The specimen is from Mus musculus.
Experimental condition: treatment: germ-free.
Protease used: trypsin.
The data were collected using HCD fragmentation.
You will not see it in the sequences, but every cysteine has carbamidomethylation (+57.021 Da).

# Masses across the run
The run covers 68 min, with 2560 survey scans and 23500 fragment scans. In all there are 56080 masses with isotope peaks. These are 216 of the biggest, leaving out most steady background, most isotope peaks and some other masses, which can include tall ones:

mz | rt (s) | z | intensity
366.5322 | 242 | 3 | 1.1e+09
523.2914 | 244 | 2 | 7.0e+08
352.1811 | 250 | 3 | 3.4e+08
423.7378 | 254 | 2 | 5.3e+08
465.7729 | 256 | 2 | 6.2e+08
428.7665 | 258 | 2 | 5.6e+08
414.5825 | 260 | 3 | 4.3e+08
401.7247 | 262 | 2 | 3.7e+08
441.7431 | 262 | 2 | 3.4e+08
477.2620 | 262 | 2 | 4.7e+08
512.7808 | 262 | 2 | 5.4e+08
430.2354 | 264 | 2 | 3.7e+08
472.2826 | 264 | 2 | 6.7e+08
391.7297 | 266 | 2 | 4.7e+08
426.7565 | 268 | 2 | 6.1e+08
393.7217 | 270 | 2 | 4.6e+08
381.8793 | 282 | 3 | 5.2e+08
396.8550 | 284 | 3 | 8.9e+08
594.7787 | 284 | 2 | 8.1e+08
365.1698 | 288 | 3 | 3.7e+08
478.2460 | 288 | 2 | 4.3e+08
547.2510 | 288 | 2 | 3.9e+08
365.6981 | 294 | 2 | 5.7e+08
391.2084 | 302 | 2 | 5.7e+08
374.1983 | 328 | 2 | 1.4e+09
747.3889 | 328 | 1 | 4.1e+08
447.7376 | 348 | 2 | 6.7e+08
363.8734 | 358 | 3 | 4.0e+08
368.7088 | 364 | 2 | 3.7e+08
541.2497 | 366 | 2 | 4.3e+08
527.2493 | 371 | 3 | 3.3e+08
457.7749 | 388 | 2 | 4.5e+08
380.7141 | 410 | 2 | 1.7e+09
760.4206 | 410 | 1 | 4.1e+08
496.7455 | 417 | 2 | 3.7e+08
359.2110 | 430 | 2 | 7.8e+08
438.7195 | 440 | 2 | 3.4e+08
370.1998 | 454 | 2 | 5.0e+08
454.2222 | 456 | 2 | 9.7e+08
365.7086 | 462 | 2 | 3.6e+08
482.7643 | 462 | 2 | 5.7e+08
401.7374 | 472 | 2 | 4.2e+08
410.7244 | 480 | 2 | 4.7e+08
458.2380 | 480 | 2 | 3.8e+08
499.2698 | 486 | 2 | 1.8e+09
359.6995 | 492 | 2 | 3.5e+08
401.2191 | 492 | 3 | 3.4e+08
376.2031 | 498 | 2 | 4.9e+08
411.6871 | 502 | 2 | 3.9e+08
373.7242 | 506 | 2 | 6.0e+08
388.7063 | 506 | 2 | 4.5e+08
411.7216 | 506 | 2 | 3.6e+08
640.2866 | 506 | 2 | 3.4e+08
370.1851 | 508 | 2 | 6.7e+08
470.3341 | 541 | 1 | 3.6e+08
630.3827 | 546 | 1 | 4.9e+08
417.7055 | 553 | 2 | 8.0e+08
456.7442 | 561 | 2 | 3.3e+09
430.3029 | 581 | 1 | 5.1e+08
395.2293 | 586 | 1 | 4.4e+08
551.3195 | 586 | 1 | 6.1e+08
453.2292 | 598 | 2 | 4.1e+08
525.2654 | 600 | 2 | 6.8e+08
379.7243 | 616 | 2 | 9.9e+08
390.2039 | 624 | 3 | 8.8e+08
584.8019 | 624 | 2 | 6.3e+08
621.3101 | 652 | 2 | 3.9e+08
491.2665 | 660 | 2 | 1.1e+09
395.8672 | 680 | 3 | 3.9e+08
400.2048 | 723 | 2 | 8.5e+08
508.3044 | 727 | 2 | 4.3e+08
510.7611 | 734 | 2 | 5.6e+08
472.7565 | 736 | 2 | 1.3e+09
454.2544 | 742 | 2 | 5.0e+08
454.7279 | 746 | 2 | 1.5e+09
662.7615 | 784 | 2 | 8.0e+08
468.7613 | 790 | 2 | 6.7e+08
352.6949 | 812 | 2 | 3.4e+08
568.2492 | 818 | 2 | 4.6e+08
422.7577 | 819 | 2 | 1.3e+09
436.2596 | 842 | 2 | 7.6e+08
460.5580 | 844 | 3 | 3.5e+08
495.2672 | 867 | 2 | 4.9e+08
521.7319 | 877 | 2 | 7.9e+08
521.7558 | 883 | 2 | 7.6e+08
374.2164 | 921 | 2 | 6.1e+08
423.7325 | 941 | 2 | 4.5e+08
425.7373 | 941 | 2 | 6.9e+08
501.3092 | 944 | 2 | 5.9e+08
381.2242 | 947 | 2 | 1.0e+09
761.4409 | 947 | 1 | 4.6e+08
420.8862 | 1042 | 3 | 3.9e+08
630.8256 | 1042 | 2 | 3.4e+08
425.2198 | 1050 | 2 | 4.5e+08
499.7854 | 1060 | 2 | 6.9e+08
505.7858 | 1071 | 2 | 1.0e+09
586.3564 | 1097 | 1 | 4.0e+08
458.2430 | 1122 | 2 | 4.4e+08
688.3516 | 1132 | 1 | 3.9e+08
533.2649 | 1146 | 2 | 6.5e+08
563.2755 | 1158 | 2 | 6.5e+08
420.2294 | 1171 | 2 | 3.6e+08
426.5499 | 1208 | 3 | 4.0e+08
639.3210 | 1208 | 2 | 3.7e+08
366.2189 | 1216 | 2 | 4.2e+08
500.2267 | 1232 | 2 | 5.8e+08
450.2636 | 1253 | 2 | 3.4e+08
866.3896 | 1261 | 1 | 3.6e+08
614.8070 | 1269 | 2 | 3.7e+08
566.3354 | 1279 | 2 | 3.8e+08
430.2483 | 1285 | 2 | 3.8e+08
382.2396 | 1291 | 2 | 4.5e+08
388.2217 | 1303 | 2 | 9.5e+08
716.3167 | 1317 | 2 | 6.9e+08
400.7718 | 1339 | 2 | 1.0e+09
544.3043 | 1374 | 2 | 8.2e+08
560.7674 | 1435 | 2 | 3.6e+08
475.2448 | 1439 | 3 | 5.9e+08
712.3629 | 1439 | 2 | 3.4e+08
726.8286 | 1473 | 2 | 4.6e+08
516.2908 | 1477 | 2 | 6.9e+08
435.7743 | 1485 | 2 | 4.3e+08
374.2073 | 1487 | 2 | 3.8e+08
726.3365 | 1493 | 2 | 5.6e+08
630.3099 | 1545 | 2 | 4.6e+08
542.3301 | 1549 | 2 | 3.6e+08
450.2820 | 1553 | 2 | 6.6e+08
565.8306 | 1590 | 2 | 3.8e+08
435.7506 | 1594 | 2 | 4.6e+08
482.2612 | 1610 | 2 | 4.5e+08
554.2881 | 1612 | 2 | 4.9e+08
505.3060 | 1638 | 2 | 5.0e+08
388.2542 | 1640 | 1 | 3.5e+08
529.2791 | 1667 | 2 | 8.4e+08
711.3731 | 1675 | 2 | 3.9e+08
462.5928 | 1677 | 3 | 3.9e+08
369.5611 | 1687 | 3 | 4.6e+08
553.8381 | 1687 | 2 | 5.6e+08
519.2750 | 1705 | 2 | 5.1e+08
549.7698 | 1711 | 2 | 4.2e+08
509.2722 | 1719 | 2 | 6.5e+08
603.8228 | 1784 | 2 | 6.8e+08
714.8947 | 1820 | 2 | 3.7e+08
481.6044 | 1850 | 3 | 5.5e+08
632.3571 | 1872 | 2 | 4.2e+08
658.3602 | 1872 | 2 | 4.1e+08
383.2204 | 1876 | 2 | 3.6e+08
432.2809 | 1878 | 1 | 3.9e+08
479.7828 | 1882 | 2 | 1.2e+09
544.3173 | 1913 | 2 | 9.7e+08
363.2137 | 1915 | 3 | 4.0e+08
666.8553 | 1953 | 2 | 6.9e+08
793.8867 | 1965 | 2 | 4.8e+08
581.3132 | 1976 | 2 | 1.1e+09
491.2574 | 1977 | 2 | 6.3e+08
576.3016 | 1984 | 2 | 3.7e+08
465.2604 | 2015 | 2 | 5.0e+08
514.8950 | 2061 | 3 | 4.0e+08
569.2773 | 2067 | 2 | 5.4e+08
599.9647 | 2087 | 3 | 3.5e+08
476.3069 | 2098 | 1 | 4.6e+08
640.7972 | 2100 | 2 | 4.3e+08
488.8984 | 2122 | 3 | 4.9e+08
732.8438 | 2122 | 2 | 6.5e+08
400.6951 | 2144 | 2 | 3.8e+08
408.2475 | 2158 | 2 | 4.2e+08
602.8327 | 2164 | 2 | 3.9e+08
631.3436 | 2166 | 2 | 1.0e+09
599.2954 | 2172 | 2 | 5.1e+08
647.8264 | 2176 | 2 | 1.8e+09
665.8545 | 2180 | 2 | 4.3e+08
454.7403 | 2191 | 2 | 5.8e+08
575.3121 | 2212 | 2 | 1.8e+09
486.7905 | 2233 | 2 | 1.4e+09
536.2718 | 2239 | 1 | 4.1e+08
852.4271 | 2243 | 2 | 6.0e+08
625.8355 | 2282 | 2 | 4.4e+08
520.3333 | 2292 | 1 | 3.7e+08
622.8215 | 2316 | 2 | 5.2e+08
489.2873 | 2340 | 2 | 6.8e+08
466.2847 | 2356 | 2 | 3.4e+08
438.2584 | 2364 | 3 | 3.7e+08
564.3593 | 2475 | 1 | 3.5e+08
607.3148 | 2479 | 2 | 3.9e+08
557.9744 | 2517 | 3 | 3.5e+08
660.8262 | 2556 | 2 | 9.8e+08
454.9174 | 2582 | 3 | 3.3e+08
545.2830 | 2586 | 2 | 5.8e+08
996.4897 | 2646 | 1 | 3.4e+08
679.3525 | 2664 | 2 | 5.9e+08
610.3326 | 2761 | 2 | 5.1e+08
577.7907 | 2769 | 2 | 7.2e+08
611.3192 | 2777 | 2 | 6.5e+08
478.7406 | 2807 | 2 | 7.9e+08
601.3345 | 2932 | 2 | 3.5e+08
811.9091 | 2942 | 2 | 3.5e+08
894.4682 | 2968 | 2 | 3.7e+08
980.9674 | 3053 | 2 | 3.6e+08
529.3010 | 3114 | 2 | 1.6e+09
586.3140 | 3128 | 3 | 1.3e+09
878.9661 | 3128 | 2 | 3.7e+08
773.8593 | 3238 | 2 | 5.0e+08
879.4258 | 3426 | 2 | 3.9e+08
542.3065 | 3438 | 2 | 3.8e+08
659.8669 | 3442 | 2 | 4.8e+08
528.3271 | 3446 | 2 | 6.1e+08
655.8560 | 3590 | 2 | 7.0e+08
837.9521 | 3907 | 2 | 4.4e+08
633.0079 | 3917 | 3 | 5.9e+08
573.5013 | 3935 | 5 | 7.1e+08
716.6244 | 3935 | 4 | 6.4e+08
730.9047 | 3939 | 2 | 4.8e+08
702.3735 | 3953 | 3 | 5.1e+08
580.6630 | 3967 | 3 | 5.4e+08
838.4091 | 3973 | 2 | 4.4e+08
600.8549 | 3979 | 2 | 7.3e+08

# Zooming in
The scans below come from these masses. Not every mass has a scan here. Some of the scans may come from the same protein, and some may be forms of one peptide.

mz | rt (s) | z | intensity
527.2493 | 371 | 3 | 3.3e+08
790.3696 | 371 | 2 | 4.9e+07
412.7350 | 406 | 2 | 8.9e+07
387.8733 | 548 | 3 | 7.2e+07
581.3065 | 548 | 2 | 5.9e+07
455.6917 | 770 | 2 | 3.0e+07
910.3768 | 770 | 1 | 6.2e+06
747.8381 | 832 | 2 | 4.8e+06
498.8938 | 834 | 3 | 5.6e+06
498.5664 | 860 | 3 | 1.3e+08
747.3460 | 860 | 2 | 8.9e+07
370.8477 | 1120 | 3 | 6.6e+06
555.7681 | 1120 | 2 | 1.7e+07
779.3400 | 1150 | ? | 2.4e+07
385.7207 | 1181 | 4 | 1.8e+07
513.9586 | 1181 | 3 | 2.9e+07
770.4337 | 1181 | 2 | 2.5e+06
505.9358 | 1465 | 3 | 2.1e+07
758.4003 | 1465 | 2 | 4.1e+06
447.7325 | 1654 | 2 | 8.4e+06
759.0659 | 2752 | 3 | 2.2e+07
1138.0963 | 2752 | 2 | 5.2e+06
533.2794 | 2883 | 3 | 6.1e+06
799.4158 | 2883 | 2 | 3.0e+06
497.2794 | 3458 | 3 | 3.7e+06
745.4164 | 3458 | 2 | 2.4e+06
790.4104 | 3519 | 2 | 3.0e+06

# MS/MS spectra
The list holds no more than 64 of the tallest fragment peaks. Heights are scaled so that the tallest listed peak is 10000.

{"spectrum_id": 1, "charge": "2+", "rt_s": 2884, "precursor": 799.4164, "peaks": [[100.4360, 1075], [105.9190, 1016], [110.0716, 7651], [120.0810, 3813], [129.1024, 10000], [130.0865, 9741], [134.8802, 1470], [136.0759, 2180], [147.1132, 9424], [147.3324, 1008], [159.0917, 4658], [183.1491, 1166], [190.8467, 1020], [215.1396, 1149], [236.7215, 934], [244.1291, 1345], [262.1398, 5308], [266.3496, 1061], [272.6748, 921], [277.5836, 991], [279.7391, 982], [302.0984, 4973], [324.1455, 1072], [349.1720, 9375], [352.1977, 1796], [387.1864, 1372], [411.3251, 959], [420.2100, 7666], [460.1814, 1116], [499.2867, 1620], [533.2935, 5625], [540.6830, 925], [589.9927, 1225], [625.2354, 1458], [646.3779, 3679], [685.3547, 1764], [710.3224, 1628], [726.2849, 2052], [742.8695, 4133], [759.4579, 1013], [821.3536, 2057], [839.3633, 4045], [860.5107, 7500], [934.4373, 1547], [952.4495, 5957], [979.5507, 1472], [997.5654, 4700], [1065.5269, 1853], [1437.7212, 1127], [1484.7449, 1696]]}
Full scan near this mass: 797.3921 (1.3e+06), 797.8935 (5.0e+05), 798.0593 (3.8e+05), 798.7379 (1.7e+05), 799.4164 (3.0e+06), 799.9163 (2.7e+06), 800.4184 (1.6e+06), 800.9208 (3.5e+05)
Leading candidate: IN[Deamidated]GEWHTIILASDK
Conf.: 99%
From: Major urinary protein 11 (Mup11, P04938) (or a close relative)
Identified fragments: 147.1132 = y1, 262.1398 = y2, 349.1720 = y3, 420.2100 = y4, 533.2935 = y5, 646.3779 = y6, 759.4579 = y7, 860.5107 = y8, 997.5654 = y9, 499.2867 = y9++, 685.3547 = y12++, 1484.7449 = y13, 742.8695 = y13++, 839.3633 = b7, 952.4495 = b8, 1065.5269 = b9, 129.1024 = y1-H2O, 130.0865 = y1-NH3, 244.1291 = y2-H2O, 979.5507 = y9-H2O, 821.3536 = b7-H2O, 934.4373 = b8-H2O, 215.1396 = int(TI), 302.0984 = int(N[Deamidated]GE), 324.1455 = int(WH), 352.1977 = int(HTI), 387.1864 = int(LASD), 110.0716 = Imm-H, 159.0917 = Imm-W

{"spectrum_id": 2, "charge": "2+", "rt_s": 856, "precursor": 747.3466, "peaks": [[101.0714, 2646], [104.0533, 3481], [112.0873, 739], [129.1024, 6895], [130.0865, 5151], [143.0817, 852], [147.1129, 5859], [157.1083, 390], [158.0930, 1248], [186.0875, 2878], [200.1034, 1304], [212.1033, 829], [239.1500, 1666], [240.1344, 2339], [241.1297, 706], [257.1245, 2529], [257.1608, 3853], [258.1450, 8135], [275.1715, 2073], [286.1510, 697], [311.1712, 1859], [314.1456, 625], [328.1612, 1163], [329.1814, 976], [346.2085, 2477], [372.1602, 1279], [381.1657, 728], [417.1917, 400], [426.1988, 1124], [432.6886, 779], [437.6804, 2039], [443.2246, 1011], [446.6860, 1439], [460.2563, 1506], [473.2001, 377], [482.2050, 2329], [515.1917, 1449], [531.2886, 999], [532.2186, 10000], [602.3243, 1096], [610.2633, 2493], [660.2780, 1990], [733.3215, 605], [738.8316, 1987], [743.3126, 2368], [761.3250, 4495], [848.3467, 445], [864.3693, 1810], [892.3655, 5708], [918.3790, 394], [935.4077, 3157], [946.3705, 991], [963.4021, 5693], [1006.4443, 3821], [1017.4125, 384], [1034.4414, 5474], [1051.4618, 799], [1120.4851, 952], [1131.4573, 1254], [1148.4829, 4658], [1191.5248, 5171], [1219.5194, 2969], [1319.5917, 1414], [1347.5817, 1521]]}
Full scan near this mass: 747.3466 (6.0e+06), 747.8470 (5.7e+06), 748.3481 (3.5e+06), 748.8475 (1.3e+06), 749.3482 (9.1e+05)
Leading candidate: REMDQTMAANAQK
Conf.: 99%
From: UMP-CMP kinase (Cmpk1, Q9DBP5)
Identified fragments: 147.1129 = y1, 275.1715 = y2, 346.2085 = y3, 460.2563 = y4, 531.2886 = y5, 602.3243 = y6, 286.1510 = b2, 417.1917 = b3, 532.2186 = b4, 660.2780 = b5, 761.3250 = b6, 381.1657 = b6++, 892.3655 = b7, 446.6860 = b7++, 963.4021 = b8, 482.2050 = b8++, 1034.4414 = b9, 1148.4829 = b10, 1219.5194 = b11, 610.2633 = b11++, 1347.5817 = b12, 129.1024 = y1-H2O, 130.0865 = y1-NH3, 257.1608 = y2-H2O, 258.1450 = y2-NH3, 329.1814 = y3-NH3, 443.2246 = y4-NH3, 1191.5248 = y11-NH3, 515.1917 = b4-NH3, 743.3126 = b6-H2O, 372.1602 = b6-H2O++, 437.6804 = b7-H2O++, 946.3705 = b8-NH3, 473.2001 = b8-H2O++, 1017.4125 = b9-NH3, 1131.4573 = b10-NH3, 864.3693 = a7, 935.4077 = a8, 1006.4443 = a9, 1120.4851 = a10, 1319.5917 = a12, 738.8316 = parent-NH3++, 143.0817 = int(AA), 158.0930 = int(AN-CO), 186.0875 = int(AN), 200.1034 = int(AQ), 257.1245 = int(AAN), 314.1456 = int(NAQ), 328.1612 = int(AANA), 101.0714 = Imm-Q, 104.0533 = Imm-M, 112.0873 = Imm-R-NH3

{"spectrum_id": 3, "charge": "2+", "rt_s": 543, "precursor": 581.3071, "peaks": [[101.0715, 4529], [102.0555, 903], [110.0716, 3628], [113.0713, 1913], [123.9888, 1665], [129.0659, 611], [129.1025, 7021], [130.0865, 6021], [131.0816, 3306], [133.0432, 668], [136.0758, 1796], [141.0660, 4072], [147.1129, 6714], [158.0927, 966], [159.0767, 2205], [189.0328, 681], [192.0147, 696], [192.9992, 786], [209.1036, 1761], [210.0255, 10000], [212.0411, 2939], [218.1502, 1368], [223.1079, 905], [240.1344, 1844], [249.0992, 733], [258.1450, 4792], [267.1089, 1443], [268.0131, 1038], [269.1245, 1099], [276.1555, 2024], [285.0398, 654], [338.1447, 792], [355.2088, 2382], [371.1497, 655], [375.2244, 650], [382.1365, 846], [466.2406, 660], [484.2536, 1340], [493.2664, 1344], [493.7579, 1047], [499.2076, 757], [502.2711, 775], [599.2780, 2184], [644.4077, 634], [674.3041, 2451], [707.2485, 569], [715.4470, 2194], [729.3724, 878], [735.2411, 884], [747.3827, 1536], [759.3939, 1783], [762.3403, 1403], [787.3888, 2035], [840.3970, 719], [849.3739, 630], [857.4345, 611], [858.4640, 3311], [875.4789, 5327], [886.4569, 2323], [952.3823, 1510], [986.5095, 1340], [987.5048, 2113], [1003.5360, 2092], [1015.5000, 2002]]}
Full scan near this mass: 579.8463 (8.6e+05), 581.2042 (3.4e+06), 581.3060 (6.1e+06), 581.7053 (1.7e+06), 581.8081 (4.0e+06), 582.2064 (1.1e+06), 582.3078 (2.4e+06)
Leading candidate: GTQCARIVEK
Conf.: 99%
From: UMP-CMP kinase (Cmpk1, Q9DBP5)
Identified fragments: 147.1129 = y1, 276.1555 = y2, 375.2244 = y3, 644.4077 = y5, 715.4470 = y6, 875.4789 = y7, 1003.5360 = y8, 502.2711 = y8++, 159.0767 = b2, 674.3041 = b6, 787.3888 = b7, 886.4569 = b8, 1015.5000 = b9, 129.1025 = y1-H2O, 130.0865 = y1-NH3, 258.1450 = y2-H2O, 986.5095 = y8-NH3, 493.2664 = y8-H2O++, 493.7579 = y8-NH3++, 141.0660 = b2-H2O, 269.1245 = b3-H2O, 131.0816 = a2, 759.3939 = a7, 858.4640 = a8, 987.5048 = a9, 101.0715 = Imm-Q, 102.0555 = Imm-E, 133.0432 = Imm-C(cam)

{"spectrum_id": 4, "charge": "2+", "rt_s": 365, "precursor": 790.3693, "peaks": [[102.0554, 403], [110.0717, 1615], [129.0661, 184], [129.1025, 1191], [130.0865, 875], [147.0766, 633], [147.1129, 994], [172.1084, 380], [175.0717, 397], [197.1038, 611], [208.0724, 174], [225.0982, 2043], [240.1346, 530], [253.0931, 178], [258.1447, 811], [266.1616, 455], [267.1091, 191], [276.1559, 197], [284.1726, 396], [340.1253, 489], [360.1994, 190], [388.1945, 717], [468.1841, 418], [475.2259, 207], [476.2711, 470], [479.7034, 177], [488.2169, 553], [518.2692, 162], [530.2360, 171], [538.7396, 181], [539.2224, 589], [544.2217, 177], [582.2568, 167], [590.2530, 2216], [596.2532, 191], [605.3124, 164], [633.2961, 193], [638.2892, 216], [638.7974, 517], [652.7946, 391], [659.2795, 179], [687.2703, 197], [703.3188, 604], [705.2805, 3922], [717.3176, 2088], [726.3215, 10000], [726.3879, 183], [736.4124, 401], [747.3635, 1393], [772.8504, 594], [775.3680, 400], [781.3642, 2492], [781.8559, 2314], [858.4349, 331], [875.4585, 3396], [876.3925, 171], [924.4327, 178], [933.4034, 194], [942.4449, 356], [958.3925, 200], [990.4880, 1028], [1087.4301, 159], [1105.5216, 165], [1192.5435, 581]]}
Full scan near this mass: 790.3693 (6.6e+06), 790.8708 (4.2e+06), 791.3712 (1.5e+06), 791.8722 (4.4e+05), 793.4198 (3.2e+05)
Leading candidate: SSGRSDDNRESLEK
Conf.: 99%
From: UMP-CMP kinase (Cmpk1, Q9DBP5)
Identified fragments: 147.1129 = y1, 276.1559 = y2, 476.2711 = y4, 605.3124 = y5, 875.4585 = y7, 990.4880 = y8, 1105.5216 = y9, 1192.5435 = y10, 175.0717 = b2, 388.1945 = b4, 475.2259 = b5, 590.2530 = b6, 705.2805 = b7, 488.2169 = b9++, 596.2532 = b11++, 652.7946 = b12++, 717.3176 = b13++, 129.1025 = y1-H2O, 130.0865 = y1-NH3, 258.1447 = y2-H2O, 858.4349 = y7-NH3, 687.2703 = b7-H2O, 958.3925 = b9-NH3, 479.7034 = b9-NH3++, 544.2217 = b10-NH3++, 147.0766 = a2, 360.1994 = a4, 781.3642 = parent-H2O++, 781.8559 = parent-NH3++, 102.0554 = Imm-E

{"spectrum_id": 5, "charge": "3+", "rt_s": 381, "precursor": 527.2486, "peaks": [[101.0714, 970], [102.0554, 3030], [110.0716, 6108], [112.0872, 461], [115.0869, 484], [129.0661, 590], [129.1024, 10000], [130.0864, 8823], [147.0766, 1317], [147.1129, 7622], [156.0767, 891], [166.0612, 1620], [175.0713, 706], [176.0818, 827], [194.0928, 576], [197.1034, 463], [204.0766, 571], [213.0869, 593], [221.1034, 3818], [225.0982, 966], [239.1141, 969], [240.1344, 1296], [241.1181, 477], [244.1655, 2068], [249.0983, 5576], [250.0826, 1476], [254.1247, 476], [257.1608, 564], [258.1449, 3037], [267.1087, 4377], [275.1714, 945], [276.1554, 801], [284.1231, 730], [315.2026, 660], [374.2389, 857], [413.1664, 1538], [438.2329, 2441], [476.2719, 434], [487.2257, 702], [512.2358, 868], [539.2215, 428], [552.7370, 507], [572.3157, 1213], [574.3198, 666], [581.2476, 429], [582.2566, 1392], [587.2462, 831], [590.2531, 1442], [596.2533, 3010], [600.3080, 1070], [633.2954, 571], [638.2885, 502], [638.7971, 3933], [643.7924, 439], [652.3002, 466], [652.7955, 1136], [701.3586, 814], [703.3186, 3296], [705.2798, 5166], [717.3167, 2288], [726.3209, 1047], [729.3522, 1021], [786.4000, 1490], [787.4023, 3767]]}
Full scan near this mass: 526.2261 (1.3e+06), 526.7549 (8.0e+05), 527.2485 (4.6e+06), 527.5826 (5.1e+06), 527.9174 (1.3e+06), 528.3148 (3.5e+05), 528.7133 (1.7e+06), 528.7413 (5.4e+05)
Same neutral mass as scan 4, in a different charge state and at about the same time. Shared peaks include that scan's b6, b7, b11++, b12++, b13++, y1, y2 and y4.
Leading candidate: SSGRSDDNRESLEK
Conf.: 99%
From: UMP-CMP kinase (Cmpk1, Q9DBP5)
Identified fragments: 147.1129 = y1, 276.1554 = y2, 476.2719 = y4, 438.2329 = y7++, 175.0713 = b2, 590.2531 = b6, 705.2798 = b7, 552.7370 = b10++, 596.2533 = b11++, 652.7955 = b12++, 717.3167 = b13++, 129.1024 = y1-H2O, 130.0864 = y1-NH3, 258.1449 = y2-H2O, 587.2462 = b11-H2O++, 643.7924 = b12-H2O++, 147.0766 = a2, 487.2257 = int(NRES), 102.0554 = Imm-E, 112.0872 = Imm-R-NH3

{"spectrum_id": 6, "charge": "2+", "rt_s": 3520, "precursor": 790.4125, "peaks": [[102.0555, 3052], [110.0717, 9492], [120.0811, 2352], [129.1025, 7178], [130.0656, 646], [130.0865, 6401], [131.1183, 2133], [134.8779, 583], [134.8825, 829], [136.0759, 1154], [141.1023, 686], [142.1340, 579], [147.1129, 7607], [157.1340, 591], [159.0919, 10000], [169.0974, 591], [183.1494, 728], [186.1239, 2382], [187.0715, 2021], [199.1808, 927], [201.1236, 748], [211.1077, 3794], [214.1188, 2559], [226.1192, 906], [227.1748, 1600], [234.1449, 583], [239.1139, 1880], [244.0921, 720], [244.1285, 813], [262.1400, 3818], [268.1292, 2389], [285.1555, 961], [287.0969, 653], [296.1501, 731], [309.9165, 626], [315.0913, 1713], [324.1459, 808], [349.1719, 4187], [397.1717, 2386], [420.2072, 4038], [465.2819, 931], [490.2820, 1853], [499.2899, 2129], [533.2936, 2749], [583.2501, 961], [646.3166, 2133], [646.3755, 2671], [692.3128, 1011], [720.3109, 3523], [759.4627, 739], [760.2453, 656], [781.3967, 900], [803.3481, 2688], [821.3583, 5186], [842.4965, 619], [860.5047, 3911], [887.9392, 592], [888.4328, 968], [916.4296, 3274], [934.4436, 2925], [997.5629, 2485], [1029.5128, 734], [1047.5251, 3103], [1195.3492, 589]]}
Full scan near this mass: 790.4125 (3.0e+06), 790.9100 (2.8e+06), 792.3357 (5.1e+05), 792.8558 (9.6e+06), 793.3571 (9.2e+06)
Against scan 1, this peptide measures about 18.01 Da lighter. Shared peaks include that scan's y3, y4, y5, y6, y7, y8, y9 and y9++. Shifted by that mass: scan 1's b7 to 821.3583, b8 to 934.4436, b9 to 1047.5251.
Leading candidate: IN[Ammonia-loss]GEWHTIILASDK
Conf.: 75%
Also possible: other, 25%
From: Major urinary protein 11 (Mup11, P04938) (or a close relative), if the peptide is right
Identified fragments: 147.1129 = y1, 262.1400 = y2, 349.1719 = y3, 420.2072 = y4, 533.2936 = y5, 646.3755 = y6, 759.4627 = y7, 860.5047 = y8, 997.5629 = y9, 499.2899 = y9++, 211.1077 = b2, 268.1292 = b3, 397.1717 = b4, 583.2501 = b5, 720.3109 = b6, 821.3583 = b7, 934.4436 = b8, 1047.5251 = b9, 129.1025 = y1-H2O, 130.0865 = y1-NH3, 244.1285 = y2-H2O, 842.4965 = y8-H2O, 490.2820 = y9-H2O++, 803.3481 = b7-H2O, 916.4296 = b8-H2O, 1029.5128 = b9-H2O, 692.3128 = a6, 781.3967 = parent-H2O++, 187.0715 = int(GE), 199.1808 = int(II-CO), 227.1748 = int(II), 239.1139 = int(HT), 296.1501 = int(WH-CO), 324.1459 = int(WH), 465.2819 = int(HTII), 102.0555 = Imm-E, 110.0717 = Imm-H, 159.0919 = Imm-W

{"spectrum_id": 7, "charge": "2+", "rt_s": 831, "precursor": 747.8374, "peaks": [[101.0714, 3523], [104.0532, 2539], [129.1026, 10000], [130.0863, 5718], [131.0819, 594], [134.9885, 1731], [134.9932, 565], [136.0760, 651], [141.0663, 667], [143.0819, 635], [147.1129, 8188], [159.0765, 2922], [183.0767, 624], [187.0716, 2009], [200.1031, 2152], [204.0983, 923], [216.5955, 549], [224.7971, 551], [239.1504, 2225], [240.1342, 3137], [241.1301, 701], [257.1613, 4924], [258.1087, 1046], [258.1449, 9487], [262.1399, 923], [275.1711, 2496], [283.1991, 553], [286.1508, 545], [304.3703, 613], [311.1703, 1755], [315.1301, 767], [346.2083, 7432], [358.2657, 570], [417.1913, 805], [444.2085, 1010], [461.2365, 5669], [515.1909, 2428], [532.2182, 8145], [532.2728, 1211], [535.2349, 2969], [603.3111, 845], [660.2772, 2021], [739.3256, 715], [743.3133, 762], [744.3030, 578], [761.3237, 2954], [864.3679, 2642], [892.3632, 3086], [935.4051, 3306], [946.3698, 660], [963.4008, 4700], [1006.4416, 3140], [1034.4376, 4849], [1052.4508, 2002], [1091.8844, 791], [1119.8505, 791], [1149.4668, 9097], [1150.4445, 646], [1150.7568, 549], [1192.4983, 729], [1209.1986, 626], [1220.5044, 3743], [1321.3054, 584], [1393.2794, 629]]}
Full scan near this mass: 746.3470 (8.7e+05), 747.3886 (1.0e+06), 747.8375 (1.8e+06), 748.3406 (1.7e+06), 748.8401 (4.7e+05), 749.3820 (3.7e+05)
Relative to scan 2, the neutral mass is about 0.98 Da heavier. The peaks in common include that scan's b5, b6, b7, b8, b9, y1, y2 and y3. Moved by the same mass: scan 2's b10 to 1149.4668, b11 to 1220.5044, y4 to 461.2365, y5 to 532.2728, y6 to 603.3111.
Leading candidate: REMDQTMAAN[Deamidated]AQK
Conf.: 99%
From: UMP-CMP kinase (Cmpk1, Q9DBP5)
Identified fragments: 147.1129 = y1, 275.1711 = y2, 346.2083 = y3, 461.2365 = y4, 532.2728 = y5, 603.3111 = y6, 286.1508 = b2, 417.1913 = b3, 532.2182 = b4, 660.2772 = b5, 761.3237 = b6, 892.3632 = b7, 963.4008 = b8, 1034.4376 = b9, 1149.4668 = b10, 1220.5044 = b11, 129.1026 = y1-H2O, 130.0863 = y1-NH3, 257.1613 = y2-H2O, 258.1449 = y2-NH3, 444.2085 = y4-NH3, 1192.4983 = y11-NH3, 515.1909 = b4-NH3, 743.3133 = b6-H2O, 744.3030 = b6-NH3, 946.3698 = b8-NH3, 864.3679 = a7, 935.4051 = a8, 1006.4416 = a9, 739.3256 = parent-NH3++, 143.0819 = int(AA), 159.0765 = int(AN[Deamidated]-CO), 187.0716 = int(AN[Deamidated]), 200.1031 = int(AQ), 258.1087 = int(AAN[Deamidated]), 315.1301 = int(N[Deamidated]AQ), 101.0714 = Imm-Q, 104.0532 = Imm-M

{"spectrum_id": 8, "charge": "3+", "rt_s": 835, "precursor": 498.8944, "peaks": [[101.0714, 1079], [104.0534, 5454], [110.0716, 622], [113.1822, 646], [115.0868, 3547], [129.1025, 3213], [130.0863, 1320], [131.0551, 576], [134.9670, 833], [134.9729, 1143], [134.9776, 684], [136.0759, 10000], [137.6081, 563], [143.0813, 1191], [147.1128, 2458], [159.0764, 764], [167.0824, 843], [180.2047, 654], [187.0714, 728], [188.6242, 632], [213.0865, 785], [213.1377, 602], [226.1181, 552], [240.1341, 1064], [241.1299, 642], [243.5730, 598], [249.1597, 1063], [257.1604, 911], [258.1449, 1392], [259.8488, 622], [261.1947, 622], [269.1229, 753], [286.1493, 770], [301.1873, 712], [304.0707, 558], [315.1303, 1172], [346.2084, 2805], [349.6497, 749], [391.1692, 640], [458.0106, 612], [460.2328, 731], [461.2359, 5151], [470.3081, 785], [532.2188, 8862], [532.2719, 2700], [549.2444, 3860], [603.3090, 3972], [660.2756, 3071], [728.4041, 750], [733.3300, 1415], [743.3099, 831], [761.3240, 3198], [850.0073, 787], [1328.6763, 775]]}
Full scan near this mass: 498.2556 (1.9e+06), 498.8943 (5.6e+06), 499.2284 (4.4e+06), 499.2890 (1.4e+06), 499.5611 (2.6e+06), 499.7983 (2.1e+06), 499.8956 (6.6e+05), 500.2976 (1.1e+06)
The same neutral mass as scan 7, at another charge and at about the same time. Recurring here: that scan's b4, b5, b6, y1, y3, y4, y5 and y6.
Leading candidate: REMDQTMAAN[Deamidated]AQK
Conf.: 99%
From: UMP-CMP kinase (Cmpk1, Q9DBP5)
Identified fragments: 147.1128 = y1, 346.2084 = y3, 461.2359 = y4, 532.2719 = y5, 603.3090 = y6, 286.1493 = b2, 532.2188 = b4, 660.2756 = b5, 761.3240 = b6, 129.1025 = y1-H2O, 130.0863 = y1-NH3, 257.1604 = y2-H2O, 258.1449 = y2-NH3, 269.1229 = b2-NH3, 743.3099 = b6-H2O, 733.3300 = a6, 115.0868 = int(AA-CO), 143.0813 = int(AA), 159.0764 = int(AN[Deamidated]-CO), 187.0714 = int(AN[Deamidated]), 315.1303 = int(N[Deamidated]AQ), 101.0714 = Imm-Q, 104.0534 = Imm-M

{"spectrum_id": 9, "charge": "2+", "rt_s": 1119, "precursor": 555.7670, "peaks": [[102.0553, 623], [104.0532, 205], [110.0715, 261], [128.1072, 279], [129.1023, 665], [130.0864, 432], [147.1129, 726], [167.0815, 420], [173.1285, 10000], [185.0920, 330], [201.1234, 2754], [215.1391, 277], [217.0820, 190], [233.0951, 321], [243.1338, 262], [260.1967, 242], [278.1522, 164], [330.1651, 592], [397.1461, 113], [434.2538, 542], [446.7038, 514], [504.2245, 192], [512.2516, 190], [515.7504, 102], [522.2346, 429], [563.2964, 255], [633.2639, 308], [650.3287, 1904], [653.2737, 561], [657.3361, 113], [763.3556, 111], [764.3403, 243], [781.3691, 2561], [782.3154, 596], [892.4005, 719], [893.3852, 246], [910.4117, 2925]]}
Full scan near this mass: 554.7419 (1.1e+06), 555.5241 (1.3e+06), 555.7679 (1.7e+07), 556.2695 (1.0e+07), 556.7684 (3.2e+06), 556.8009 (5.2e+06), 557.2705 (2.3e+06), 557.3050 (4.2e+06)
Leading candidate: SLEMSERMK
Conf.: 99%
From: cAMP-dependent protein kinase type II-alpha regulatory subunit (Prkar2a, P12367)
Identified fragments: 147.1129 = y1, 278.1522 = y2, 434.2538 = y3, 563.2964 = y4, 650.3287 = y5, 781.3691 = y6, 910.4117 = y7, 512.2516 = y8++, 201.1234 = b2, 330.1651 = b3, 129.1023 = y1-H2O, 130.0864 = y1-NH3, 763.3556 = y6-H2O, 764.3403 = y6-NH3, 892.4005 = y7-H2O, 893.3852 = y7-NH3, 446.7038 = y7-H2O++, 173.1285 = a2, 215.1391 = int(LE-CO), 217.0820 = int(SE), 243.1338 = int(LE), 504.2245 = int(MSER), 102.0553 = Imm-E, 104.0532 = Imm-M

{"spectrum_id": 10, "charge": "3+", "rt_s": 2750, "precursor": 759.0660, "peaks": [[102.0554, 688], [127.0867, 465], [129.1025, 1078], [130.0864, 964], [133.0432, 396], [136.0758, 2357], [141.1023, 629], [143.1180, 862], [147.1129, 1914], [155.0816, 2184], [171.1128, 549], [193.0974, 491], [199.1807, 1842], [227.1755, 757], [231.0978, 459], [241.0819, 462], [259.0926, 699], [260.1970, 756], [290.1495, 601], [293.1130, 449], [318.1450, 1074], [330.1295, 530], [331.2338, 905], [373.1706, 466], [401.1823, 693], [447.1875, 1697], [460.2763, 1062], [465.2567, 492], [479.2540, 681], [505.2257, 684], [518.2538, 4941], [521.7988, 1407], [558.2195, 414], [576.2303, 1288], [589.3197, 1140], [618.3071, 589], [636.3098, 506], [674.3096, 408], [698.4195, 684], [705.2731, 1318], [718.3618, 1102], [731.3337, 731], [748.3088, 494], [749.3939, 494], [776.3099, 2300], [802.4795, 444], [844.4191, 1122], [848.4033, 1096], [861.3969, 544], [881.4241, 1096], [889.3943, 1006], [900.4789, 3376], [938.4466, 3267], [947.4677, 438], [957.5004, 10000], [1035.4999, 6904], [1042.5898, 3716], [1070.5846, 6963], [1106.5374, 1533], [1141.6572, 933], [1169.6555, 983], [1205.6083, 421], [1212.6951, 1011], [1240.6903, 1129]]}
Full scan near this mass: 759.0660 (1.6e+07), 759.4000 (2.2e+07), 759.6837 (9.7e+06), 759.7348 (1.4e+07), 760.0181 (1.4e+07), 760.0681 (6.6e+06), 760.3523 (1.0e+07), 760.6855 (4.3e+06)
Leading candidate: IISREVSDGIVAPGYEEEALK
Conf.: 99%
From: Bifunctional purine biosynthesis protein ATIC (Atic, Q9CWJ9)
Identified fragments: 147.1129 = y1, 260.1970 = y2, 331.2338 = y3, 460.2763 = y4, 589.3197 = y5, 718.3618 = y6, 881.4241 = y7, 938.4466 = y8, 1035.4999 = y9, 518.2538 = y9++, 1106.5374 = y10, 1205.6083 = y11, 227.1755 = b2, 698.4195 = b6, 900.4789 = b8, 957.5004 = b9, 479.2540 = b9++, 1070.5846 = b10, 1169.6555 = b11, 1240.6903 = b12, 129.1025 = y1-H2O, 130.0864 = y1-NH3, 199.1807 = a2, 1042.5898 = a10, 1141.6572 = a11, 1212.6951 = a12, 127.0867 = int(PG-CO), 143.1180 = int(GI-CO), 155.0816 = int(PG), 171.1128 = int(GI), 231.0978 = int(EE-CO), 241.0819 = int(EE-H2O), 259.0926 = int(EE), 293.1130 = int(YE), 318.1450 = int(PGY), 330.1295 = int(EEA), 373.1706 = int(SDGI), 447.1875 = int(PGYE), 576.2303 = int(PGYEE), 705.2731 = int(PGYEEE), 102.0554 = Imm-E, 136.0758 = Imm-Y

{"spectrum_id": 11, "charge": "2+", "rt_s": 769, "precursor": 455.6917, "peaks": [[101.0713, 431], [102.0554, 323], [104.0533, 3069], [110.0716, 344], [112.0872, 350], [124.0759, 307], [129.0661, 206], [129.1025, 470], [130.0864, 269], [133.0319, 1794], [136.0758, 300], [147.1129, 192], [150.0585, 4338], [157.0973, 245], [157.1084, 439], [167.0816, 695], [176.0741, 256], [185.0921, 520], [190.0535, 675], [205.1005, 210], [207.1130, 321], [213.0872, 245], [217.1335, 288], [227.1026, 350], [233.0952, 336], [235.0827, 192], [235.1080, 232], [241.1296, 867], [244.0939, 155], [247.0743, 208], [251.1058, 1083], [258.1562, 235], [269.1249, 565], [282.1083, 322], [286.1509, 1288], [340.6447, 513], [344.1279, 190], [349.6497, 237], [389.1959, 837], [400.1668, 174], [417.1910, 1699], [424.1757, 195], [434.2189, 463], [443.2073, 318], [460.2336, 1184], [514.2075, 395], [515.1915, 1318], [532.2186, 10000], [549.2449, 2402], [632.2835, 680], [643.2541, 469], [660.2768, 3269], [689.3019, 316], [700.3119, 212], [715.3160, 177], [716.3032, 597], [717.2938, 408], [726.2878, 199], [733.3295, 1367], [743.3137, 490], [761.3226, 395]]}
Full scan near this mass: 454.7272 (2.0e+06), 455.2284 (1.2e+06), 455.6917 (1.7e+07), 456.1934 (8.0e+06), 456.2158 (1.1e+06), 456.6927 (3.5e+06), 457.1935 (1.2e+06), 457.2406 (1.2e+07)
Relative to scan 2, the neutral mass is about 583.31 Da lighter. Shared peaks include that scan's b2, b3, b4, b5 and b6.
Leading candidate: REMDQTM
Conf.: 98%
From: UMP-CMP kinase (Cmpk1, Q9DBP5)
Identified fragments: 150.0585 = y1, 251.1058 = y2, 286.1509 = b2, 417.1910 = b3, 532.2186 = b4, 660.2768 = b5, 761.3226 = b6, 233.0952 = y2-H2O, 269.1249 = b2-NH3, 400.1668 = b3-NH3, 514.2075 = b4-H2O, 515.1915 = b4-NH3, 643.2541 = b5-NH3, 743.3137 = b6-H2O, 258.1562 = a2, 389.1959 = a3, 632.2835 = a5, 733.3295 = a6, 244.0939 = int(DQ), 247.0743 = int(MD), 101.0713 = Imm-Q, 102.0554 = Imm-E, 104.0533 = Imm-M, 112.0872 = Imm-R-NH3

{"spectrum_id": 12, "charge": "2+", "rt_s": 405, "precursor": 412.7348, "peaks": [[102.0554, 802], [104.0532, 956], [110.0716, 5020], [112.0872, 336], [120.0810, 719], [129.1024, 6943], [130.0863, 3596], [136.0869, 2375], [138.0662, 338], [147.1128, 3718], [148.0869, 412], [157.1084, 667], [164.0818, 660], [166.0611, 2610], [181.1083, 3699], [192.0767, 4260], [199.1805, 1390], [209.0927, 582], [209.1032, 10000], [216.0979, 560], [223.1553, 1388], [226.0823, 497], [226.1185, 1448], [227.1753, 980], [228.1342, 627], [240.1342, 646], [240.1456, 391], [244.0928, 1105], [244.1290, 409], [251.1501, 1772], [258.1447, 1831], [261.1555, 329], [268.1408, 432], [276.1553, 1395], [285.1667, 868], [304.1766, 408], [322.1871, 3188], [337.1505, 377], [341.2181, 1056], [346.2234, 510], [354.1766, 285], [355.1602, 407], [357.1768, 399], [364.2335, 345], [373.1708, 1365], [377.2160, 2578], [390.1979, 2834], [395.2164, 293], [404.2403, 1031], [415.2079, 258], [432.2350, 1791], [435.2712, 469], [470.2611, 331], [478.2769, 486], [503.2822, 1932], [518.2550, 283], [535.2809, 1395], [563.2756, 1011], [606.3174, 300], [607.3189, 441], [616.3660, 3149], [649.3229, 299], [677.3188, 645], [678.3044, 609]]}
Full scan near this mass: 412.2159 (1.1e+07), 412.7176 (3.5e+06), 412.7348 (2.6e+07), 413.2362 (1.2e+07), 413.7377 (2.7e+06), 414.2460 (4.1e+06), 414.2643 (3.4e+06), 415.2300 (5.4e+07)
Leading candidate: AHLINEK
Conf.: 99%
From: Major urinary protein 11 (Mup11, P04938) (or a close relative)
Identified fragments: 147.1128 = y1, 276.1553 = y2, 390.1979 = y3, 503.2822 = y4, 616.3660 = y5, 377.2160 = y6++, 209.1032 = b2, 322.1871 = b3, 435.2712 = b4, 129.1024 = y1-H2O, 130.0863 = y1-NH3, 258.1447 = y2-H2O, 373.1708 = y3-NH3, 304.1766 = b3-H2O, 181.1083 = a2, 199.1805 = int(LI-CO), 216.0979 = int(NE-CO), 223.1553 = int(HL-CO), 226.0823 = int(NE-H2O), 227.1753 = int(LI), 228.1342 = int(IN), 244.0928 = int(NE), 251.1501 = int(HL), 341.2181 = int(LIN), 357.1768 = int(INE), 364.2335 = int(HLI), 470.2611 = int(LINE), 478.2769 = int(HLIN), 102.0554 = Imm-E, 110.0716 = Imm-H

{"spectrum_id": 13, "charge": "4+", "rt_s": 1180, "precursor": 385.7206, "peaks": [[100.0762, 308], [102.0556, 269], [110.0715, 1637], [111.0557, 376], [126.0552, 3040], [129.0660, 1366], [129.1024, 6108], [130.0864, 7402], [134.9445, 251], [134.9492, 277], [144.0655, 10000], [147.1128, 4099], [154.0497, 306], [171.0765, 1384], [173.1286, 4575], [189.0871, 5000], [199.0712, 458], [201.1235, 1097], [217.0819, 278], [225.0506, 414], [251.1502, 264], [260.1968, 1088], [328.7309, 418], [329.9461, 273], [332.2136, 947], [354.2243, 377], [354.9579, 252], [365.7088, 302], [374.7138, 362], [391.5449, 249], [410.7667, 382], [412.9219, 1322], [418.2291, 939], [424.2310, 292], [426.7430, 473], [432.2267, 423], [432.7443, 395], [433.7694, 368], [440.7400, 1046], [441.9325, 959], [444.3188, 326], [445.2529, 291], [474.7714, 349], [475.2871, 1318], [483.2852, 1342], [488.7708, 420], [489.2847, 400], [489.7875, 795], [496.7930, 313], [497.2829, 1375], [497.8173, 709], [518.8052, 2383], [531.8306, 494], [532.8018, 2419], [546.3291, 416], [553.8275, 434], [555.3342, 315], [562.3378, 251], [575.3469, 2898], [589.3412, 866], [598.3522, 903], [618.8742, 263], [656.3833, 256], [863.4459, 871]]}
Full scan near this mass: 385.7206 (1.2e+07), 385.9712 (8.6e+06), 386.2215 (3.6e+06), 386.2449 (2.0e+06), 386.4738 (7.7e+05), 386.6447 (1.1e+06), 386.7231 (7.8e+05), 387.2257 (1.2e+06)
Leading candidate: DTSLETRRHLALK
Conf.: 99%
From: Bifunctional purine biosynthesis protein ATIC (Atic, Q9CWJ9)
Identified fragments: 147.1128 = y1, 260.1968 = y2, 444.3188 = y4, 497.8173 = y8++, 332.2136 = y8+++, 562.3378 = y9++, 618.8742 = y10++, 412.9219 = y10+++, 441.9325 = y11+++, 217.0819 = b2, 129.1024 = y1-H2O, 130.0864 = y1-NH3, 553.8275 = y9-NH3++, 199.0712 = b2-H2O, 189.0871 = a2, 102.0556 = Imm-E, 110.0715 = Imm-H

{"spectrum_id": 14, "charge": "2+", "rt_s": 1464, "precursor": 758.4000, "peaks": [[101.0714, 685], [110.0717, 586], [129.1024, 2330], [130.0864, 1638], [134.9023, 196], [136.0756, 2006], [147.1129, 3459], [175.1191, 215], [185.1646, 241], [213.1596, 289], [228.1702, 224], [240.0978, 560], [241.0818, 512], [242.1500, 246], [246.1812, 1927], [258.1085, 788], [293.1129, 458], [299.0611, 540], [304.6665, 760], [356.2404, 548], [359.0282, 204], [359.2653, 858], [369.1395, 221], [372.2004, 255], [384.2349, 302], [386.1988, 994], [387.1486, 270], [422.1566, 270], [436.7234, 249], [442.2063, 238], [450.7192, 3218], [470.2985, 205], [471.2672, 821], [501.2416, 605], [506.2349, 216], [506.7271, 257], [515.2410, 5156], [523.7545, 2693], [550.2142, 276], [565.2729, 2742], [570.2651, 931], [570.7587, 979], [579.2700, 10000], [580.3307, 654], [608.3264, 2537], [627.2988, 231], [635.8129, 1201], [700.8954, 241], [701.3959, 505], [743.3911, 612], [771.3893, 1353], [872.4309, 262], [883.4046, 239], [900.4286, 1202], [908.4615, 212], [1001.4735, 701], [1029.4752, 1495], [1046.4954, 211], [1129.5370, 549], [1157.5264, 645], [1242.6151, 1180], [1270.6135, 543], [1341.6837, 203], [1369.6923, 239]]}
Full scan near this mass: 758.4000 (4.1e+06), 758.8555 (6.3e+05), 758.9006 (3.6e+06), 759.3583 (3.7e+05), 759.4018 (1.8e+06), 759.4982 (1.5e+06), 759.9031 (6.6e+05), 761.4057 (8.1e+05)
Leading candidate: RNISHYEEQLVK
Conf.: 99%
From: cAMP-dependent protein kinase type II-alpha regulatory subunit (Prkar2a, P12367)
Identified fragments: 147.1129 = y1, 246.1812 = y2, 359.2653 = y3, 384.2349 = b3, 471.2672 = b4, 608.3264 = b5, 771.3893 = b6, 386.1988 = b6++, 900.4286 = b7, 450.7192 = b7++, 1029.4752 = b8, 515.2410 = b8++, 1157.5264 = b9, 579.2700 = b9++, 1270.6135 = b10, 635.8129 = b10++, 1369.6923 = b11, 129.1024 = y1-H2O, 130.0864 = y1-NH3, 228.1702 = y2-H2O, 470.2985 = y4-NH3, 1341.6837 = y11-H2O, 883.4046 = b7-NH3, 442.2063 = b7-NH3++, 506.2349 = b8-H2O++, 506.7271 = b8-NH3++, 570.2651 = b9-H2O++, 570.7587 = b9-NH3++, 627.2988 = b10-NH3++, 356.2404 = a3, 580.3307 = a5, 743.3911 = a6, 872.4309 = a7, 1001.4735 = a8, 1129.5370 = a9, 1242.6151 = a10, 185.1646 = int(LV-CO), 213.1596 = int(LV), 240.0978 = int(EQ-H2O), 242.1500 = int(QL), 258.1085 = int(EQ), 293.1129 = int(YE), 369.1395 = int(EEQ-H2O), 387.1486 = int(EEQ), 422.1566 = int(YEE), 501.2416 = int(ISHY), 550.2142 = int(YEEQ), 101.0714 = Imm-Q, 110.0717 = Imm-H, 136.0756 = Imm-Y

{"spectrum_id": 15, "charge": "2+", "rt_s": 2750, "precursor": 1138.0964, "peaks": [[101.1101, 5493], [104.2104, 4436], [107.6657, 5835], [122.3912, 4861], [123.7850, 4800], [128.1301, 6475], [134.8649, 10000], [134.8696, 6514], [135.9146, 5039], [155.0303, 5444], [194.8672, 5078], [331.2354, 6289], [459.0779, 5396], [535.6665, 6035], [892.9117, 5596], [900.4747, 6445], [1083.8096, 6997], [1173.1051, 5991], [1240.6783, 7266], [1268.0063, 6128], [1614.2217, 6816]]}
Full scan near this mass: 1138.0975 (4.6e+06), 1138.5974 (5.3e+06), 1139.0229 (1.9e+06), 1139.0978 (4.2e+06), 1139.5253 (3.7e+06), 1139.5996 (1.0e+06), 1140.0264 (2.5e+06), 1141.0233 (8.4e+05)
The same neutral mass as scan 10, at another charge and at about the same time. Recurring here: that scan's b8, b12 and y3.
Leading candidate: IISREVSDGIVAPGYEEEALK
Conf.: 60%
Also possible: other, 40%
From: Bifunctional purine biosynthesis protein ATIC (Atic, Q9CWJ9), if the peptide is right
Identified fragments: 331.2354 = y3, 900.4747 = b8, 1240.6783 = b12

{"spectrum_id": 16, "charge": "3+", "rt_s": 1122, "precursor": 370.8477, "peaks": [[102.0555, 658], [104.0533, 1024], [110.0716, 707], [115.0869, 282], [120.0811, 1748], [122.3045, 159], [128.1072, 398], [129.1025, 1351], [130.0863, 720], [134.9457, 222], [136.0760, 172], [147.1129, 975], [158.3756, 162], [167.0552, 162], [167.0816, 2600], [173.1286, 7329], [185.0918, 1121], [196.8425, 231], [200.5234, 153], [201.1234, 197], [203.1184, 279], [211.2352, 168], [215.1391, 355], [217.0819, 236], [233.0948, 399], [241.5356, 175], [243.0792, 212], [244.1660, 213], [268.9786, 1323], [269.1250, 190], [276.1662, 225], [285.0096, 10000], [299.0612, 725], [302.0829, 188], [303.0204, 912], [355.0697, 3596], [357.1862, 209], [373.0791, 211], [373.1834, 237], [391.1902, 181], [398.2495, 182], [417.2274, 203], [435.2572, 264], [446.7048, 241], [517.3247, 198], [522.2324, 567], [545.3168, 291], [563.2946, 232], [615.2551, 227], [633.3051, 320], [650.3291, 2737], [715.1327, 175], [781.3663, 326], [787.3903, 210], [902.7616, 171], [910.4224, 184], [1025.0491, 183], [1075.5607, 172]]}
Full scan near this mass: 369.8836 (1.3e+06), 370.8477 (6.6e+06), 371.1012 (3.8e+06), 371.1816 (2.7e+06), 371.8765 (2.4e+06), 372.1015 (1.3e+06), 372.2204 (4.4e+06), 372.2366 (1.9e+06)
Same neutral mass as scan 9, at another charge and at about the same time. Recurring here: scan 9's b2, y1, y4, y5, y6 and y7.
Leading candidate: SLEMSERMK
Conf.: 99%
From: cAMP-dependent protein kinase type II-alpha regulatory subunit (Prkar2a, P12367)
Identified fragments: 147.1129 = y1, 563.2946 = y4, 650.3291 = y5, 781.3663 = y6, 391.1902 = y6++, 910.4224 = y7, 201.1234 = b2, 129.1025 = y1-H2O, 130.0863 = y1-NH3, 417.2274 = y3-NH3, 633.3051 = y5-NH3, 446.7048 = y7-H2O++, 173.1286 = a2, 373.1834 = int(SER), 102.0555 = Imm-E, 104.0533 = Imm-M

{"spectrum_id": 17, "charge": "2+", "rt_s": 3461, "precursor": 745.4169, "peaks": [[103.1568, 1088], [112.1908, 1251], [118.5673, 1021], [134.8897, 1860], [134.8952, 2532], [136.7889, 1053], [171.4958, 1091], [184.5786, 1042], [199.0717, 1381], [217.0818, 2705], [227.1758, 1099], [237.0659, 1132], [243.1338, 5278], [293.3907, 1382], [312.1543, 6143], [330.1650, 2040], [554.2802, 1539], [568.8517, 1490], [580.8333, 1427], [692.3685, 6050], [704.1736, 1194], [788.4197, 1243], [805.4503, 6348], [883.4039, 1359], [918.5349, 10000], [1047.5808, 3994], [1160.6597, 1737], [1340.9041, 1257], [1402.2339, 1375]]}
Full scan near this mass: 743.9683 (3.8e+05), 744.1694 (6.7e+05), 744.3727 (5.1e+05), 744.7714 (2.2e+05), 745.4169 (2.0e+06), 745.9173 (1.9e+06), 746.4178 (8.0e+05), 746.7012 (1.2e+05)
Leading candidate: ESILELITSRSNK
Conf.: 99%
From: Annexin A6 (Anxa6, P14824)
Identified fragments: 692.3685 = y6, 805.4503 = y7, 918.5349 = y8, 1047.5808 = y9, 1160.6597 = y10, 580.8333 = y10++, 217.0818 = b2, 330.1650 = b3, 788.4197 = y7-NH3, 199.0717 = b2-H2O, 312.1543 = b3-H2O, 554.2802 = b5-H2O, 227.1758 = int(IL), 243.1338 = int(LE)

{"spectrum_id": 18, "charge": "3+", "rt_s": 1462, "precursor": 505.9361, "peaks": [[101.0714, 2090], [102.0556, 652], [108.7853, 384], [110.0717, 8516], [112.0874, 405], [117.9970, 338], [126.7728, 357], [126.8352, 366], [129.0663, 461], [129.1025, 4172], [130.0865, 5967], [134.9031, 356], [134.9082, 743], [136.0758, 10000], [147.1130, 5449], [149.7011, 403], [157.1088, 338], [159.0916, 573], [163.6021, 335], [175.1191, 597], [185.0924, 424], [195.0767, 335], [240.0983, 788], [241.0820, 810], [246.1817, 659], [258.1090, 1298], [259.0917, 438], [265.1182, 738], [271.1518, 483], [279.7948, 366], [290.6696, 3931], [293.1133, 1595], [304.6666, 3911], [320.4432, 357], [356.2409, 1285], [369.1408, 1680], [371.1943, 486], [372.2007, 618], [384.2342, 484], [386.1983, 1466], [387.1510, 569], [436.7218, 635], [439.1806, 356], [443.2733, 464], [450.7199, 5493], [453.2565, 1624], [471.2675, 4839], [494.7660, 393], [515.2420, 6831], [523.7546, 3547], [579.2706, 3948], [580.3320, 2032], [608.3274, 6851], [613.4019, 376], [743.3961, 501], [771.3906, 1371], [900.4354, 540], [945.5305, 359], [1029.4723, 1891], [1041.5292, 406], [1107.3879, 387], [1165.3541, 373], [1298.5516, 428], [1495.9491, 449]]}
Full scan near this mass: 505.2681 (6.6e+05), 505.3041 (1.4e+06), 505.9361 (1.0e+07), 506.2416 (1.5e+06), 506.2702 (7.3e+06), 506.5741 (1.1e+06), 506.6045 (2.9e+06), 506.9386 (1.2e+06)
Same neutral mass as scan 14, in a different charge state and at about the same time. The peaks in common include scan 14's b6++, b7, b7++, b8, b8++, b9++, y1 and y2.
Leading candidate: RNISHYEEQLVK
Conf.: 99%
From: cAMP-dependent protein kinase type II-alpha regulatory subunit (Prkar2a, P12367)
Identified fragments: 147.1130 = y1, 246.1817 = y2, 271.1518 = b2, 384.2342 = b3, 471.2675 = b4, 608.3274 = b5, 304.6666 = b5++, 771.3906 = b6, 386.1983 = b6++, 900.4354 = b7, 450.7199 = b7++, 1029.4723 = b8, 515.2420 = b8++, 579.2706 = b9++, 129.1025 = y1-H2O, 130.0865 = y1-NH3, 453.2565 = b4-H2O, 356.2409 = a3, 443.2733 = a4, 580.3320 = a5, 743.3961 = a6, 240.0983 = int(EQ-H2O), 241.0820 = int(EE-H2O), 258.1090 = int(EQ), 259.0917 = int(EE), 265.1182 = int(YE-CO), 293.1133 = int(YE), 369.1408 = int(EEQ-H2O), 371.1943 = int(EQL), 387.1510 = int(EEQ), 101.0714 = Imm-Q, 102.0556 = Imm-E, 110.0717 = Imm-H, 112.0874 = Imm-R-NH3, 136.0758 = Imm-Y

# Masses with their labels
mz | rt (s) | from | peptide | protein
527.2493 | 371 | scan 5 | SSGRSDDNRESLEK | Cmpk1
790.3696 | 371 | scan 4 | SSGRSDDNRESLEK | Cmpk1
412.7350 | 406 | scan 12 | AHLINEK | Mup11 (or a close relative)
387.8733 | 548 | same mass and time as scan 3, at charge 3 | GTQCARIVEK | Cmpk1
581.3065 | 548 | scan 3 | GTQCARIVEK | Cmpk1
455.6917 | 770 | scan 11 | REMDQTM | Cmpk1
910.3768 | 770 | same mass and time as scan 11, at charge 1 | REMDQTM | Cmpk1
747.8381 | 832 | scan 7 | REMDQTMAAN[Deamidated]AQK | Cmpk1
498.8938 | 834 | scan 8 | REMDQTMAAN[Deamidated]AQK | Cmpk1
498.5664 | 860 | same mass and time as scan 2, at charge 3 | REMDQTMAANAQK | Cmpk1
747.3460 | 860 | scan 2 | REMDQTMAANAQK | Cmpk1
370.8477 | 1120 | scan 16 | SLEMSERMK | Prkar2a
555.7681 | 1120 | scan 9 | SLEMSERMK | Prkar2a
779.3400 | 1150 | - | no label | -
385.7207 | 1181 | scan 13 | DTSLETRRHLALK | Atic
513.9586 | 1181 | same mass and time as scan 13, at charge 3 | DTSLETRRHLALK | Atic
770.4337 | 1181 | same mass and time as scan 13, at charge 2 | DTSLETRRHLALK | Atic
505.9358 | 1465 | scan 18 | RNISHYEEQLVK | Prkar2a
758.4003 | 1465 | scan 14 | RNISHYEEQLVK | Prkar2a
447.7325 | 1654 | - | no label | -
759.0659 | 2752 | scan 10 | IISREVSDGIVAPGYEEEALK | Atic
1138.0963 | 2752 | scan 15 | IISREVSDGIVAPGYEEEALK (uncertain) | Atic, if the peptide is right
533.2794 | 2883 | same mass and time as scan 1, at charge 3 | IN[Deamidated]GEWHTIILASDK | Mup11 (or a close relative)
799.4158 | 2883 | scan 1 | IN[Deamidated]GEWHTIILASDK | Mup11 (or a close relative)
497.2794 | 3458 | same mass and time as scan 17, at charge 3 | ESILELITSRSNK | Anxa6
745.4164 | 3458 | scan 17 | ESILELITSRSNK | Anxa6
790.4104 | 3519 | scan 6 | IN[Ammonia-loss]GEWHTIILASDK (uncertain) | Mup11 (or a close relative), if the peptide is right

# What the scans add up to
- Scans 1 and 12: 2 peptides of Major urinary protein 11 (Mup11, P04938). These scans cover residues 34-47 and 122-128 of its 181 residues. Each could also come from a close relative. Scan 6 may belong here too.
- Scans 2, 3, 4, 5, 7, 8 and 11: 4 peptides of UMP-CMP kinase (Cmpk1, Q9DBP5). These scans cover residues 17-26, 74-86 and 137-150 of its 196 residues.
- Scans 9, 14, 16 and 18: 2 peptides of cAMP-dependent protein kinase type II-alpha regulatory subunit (Prkar2a, P12367). These scans cover residues 261-269 and 377-388 of its 401 residues.
- Scans 10 and 13: 2 peptides of Bifunctional purine biosynthesis protein ATIC (Atic, Q9CWJ9). These scans cover residues 165-177 and 332-352 of its 592 residues. Scan 15 may belong here too.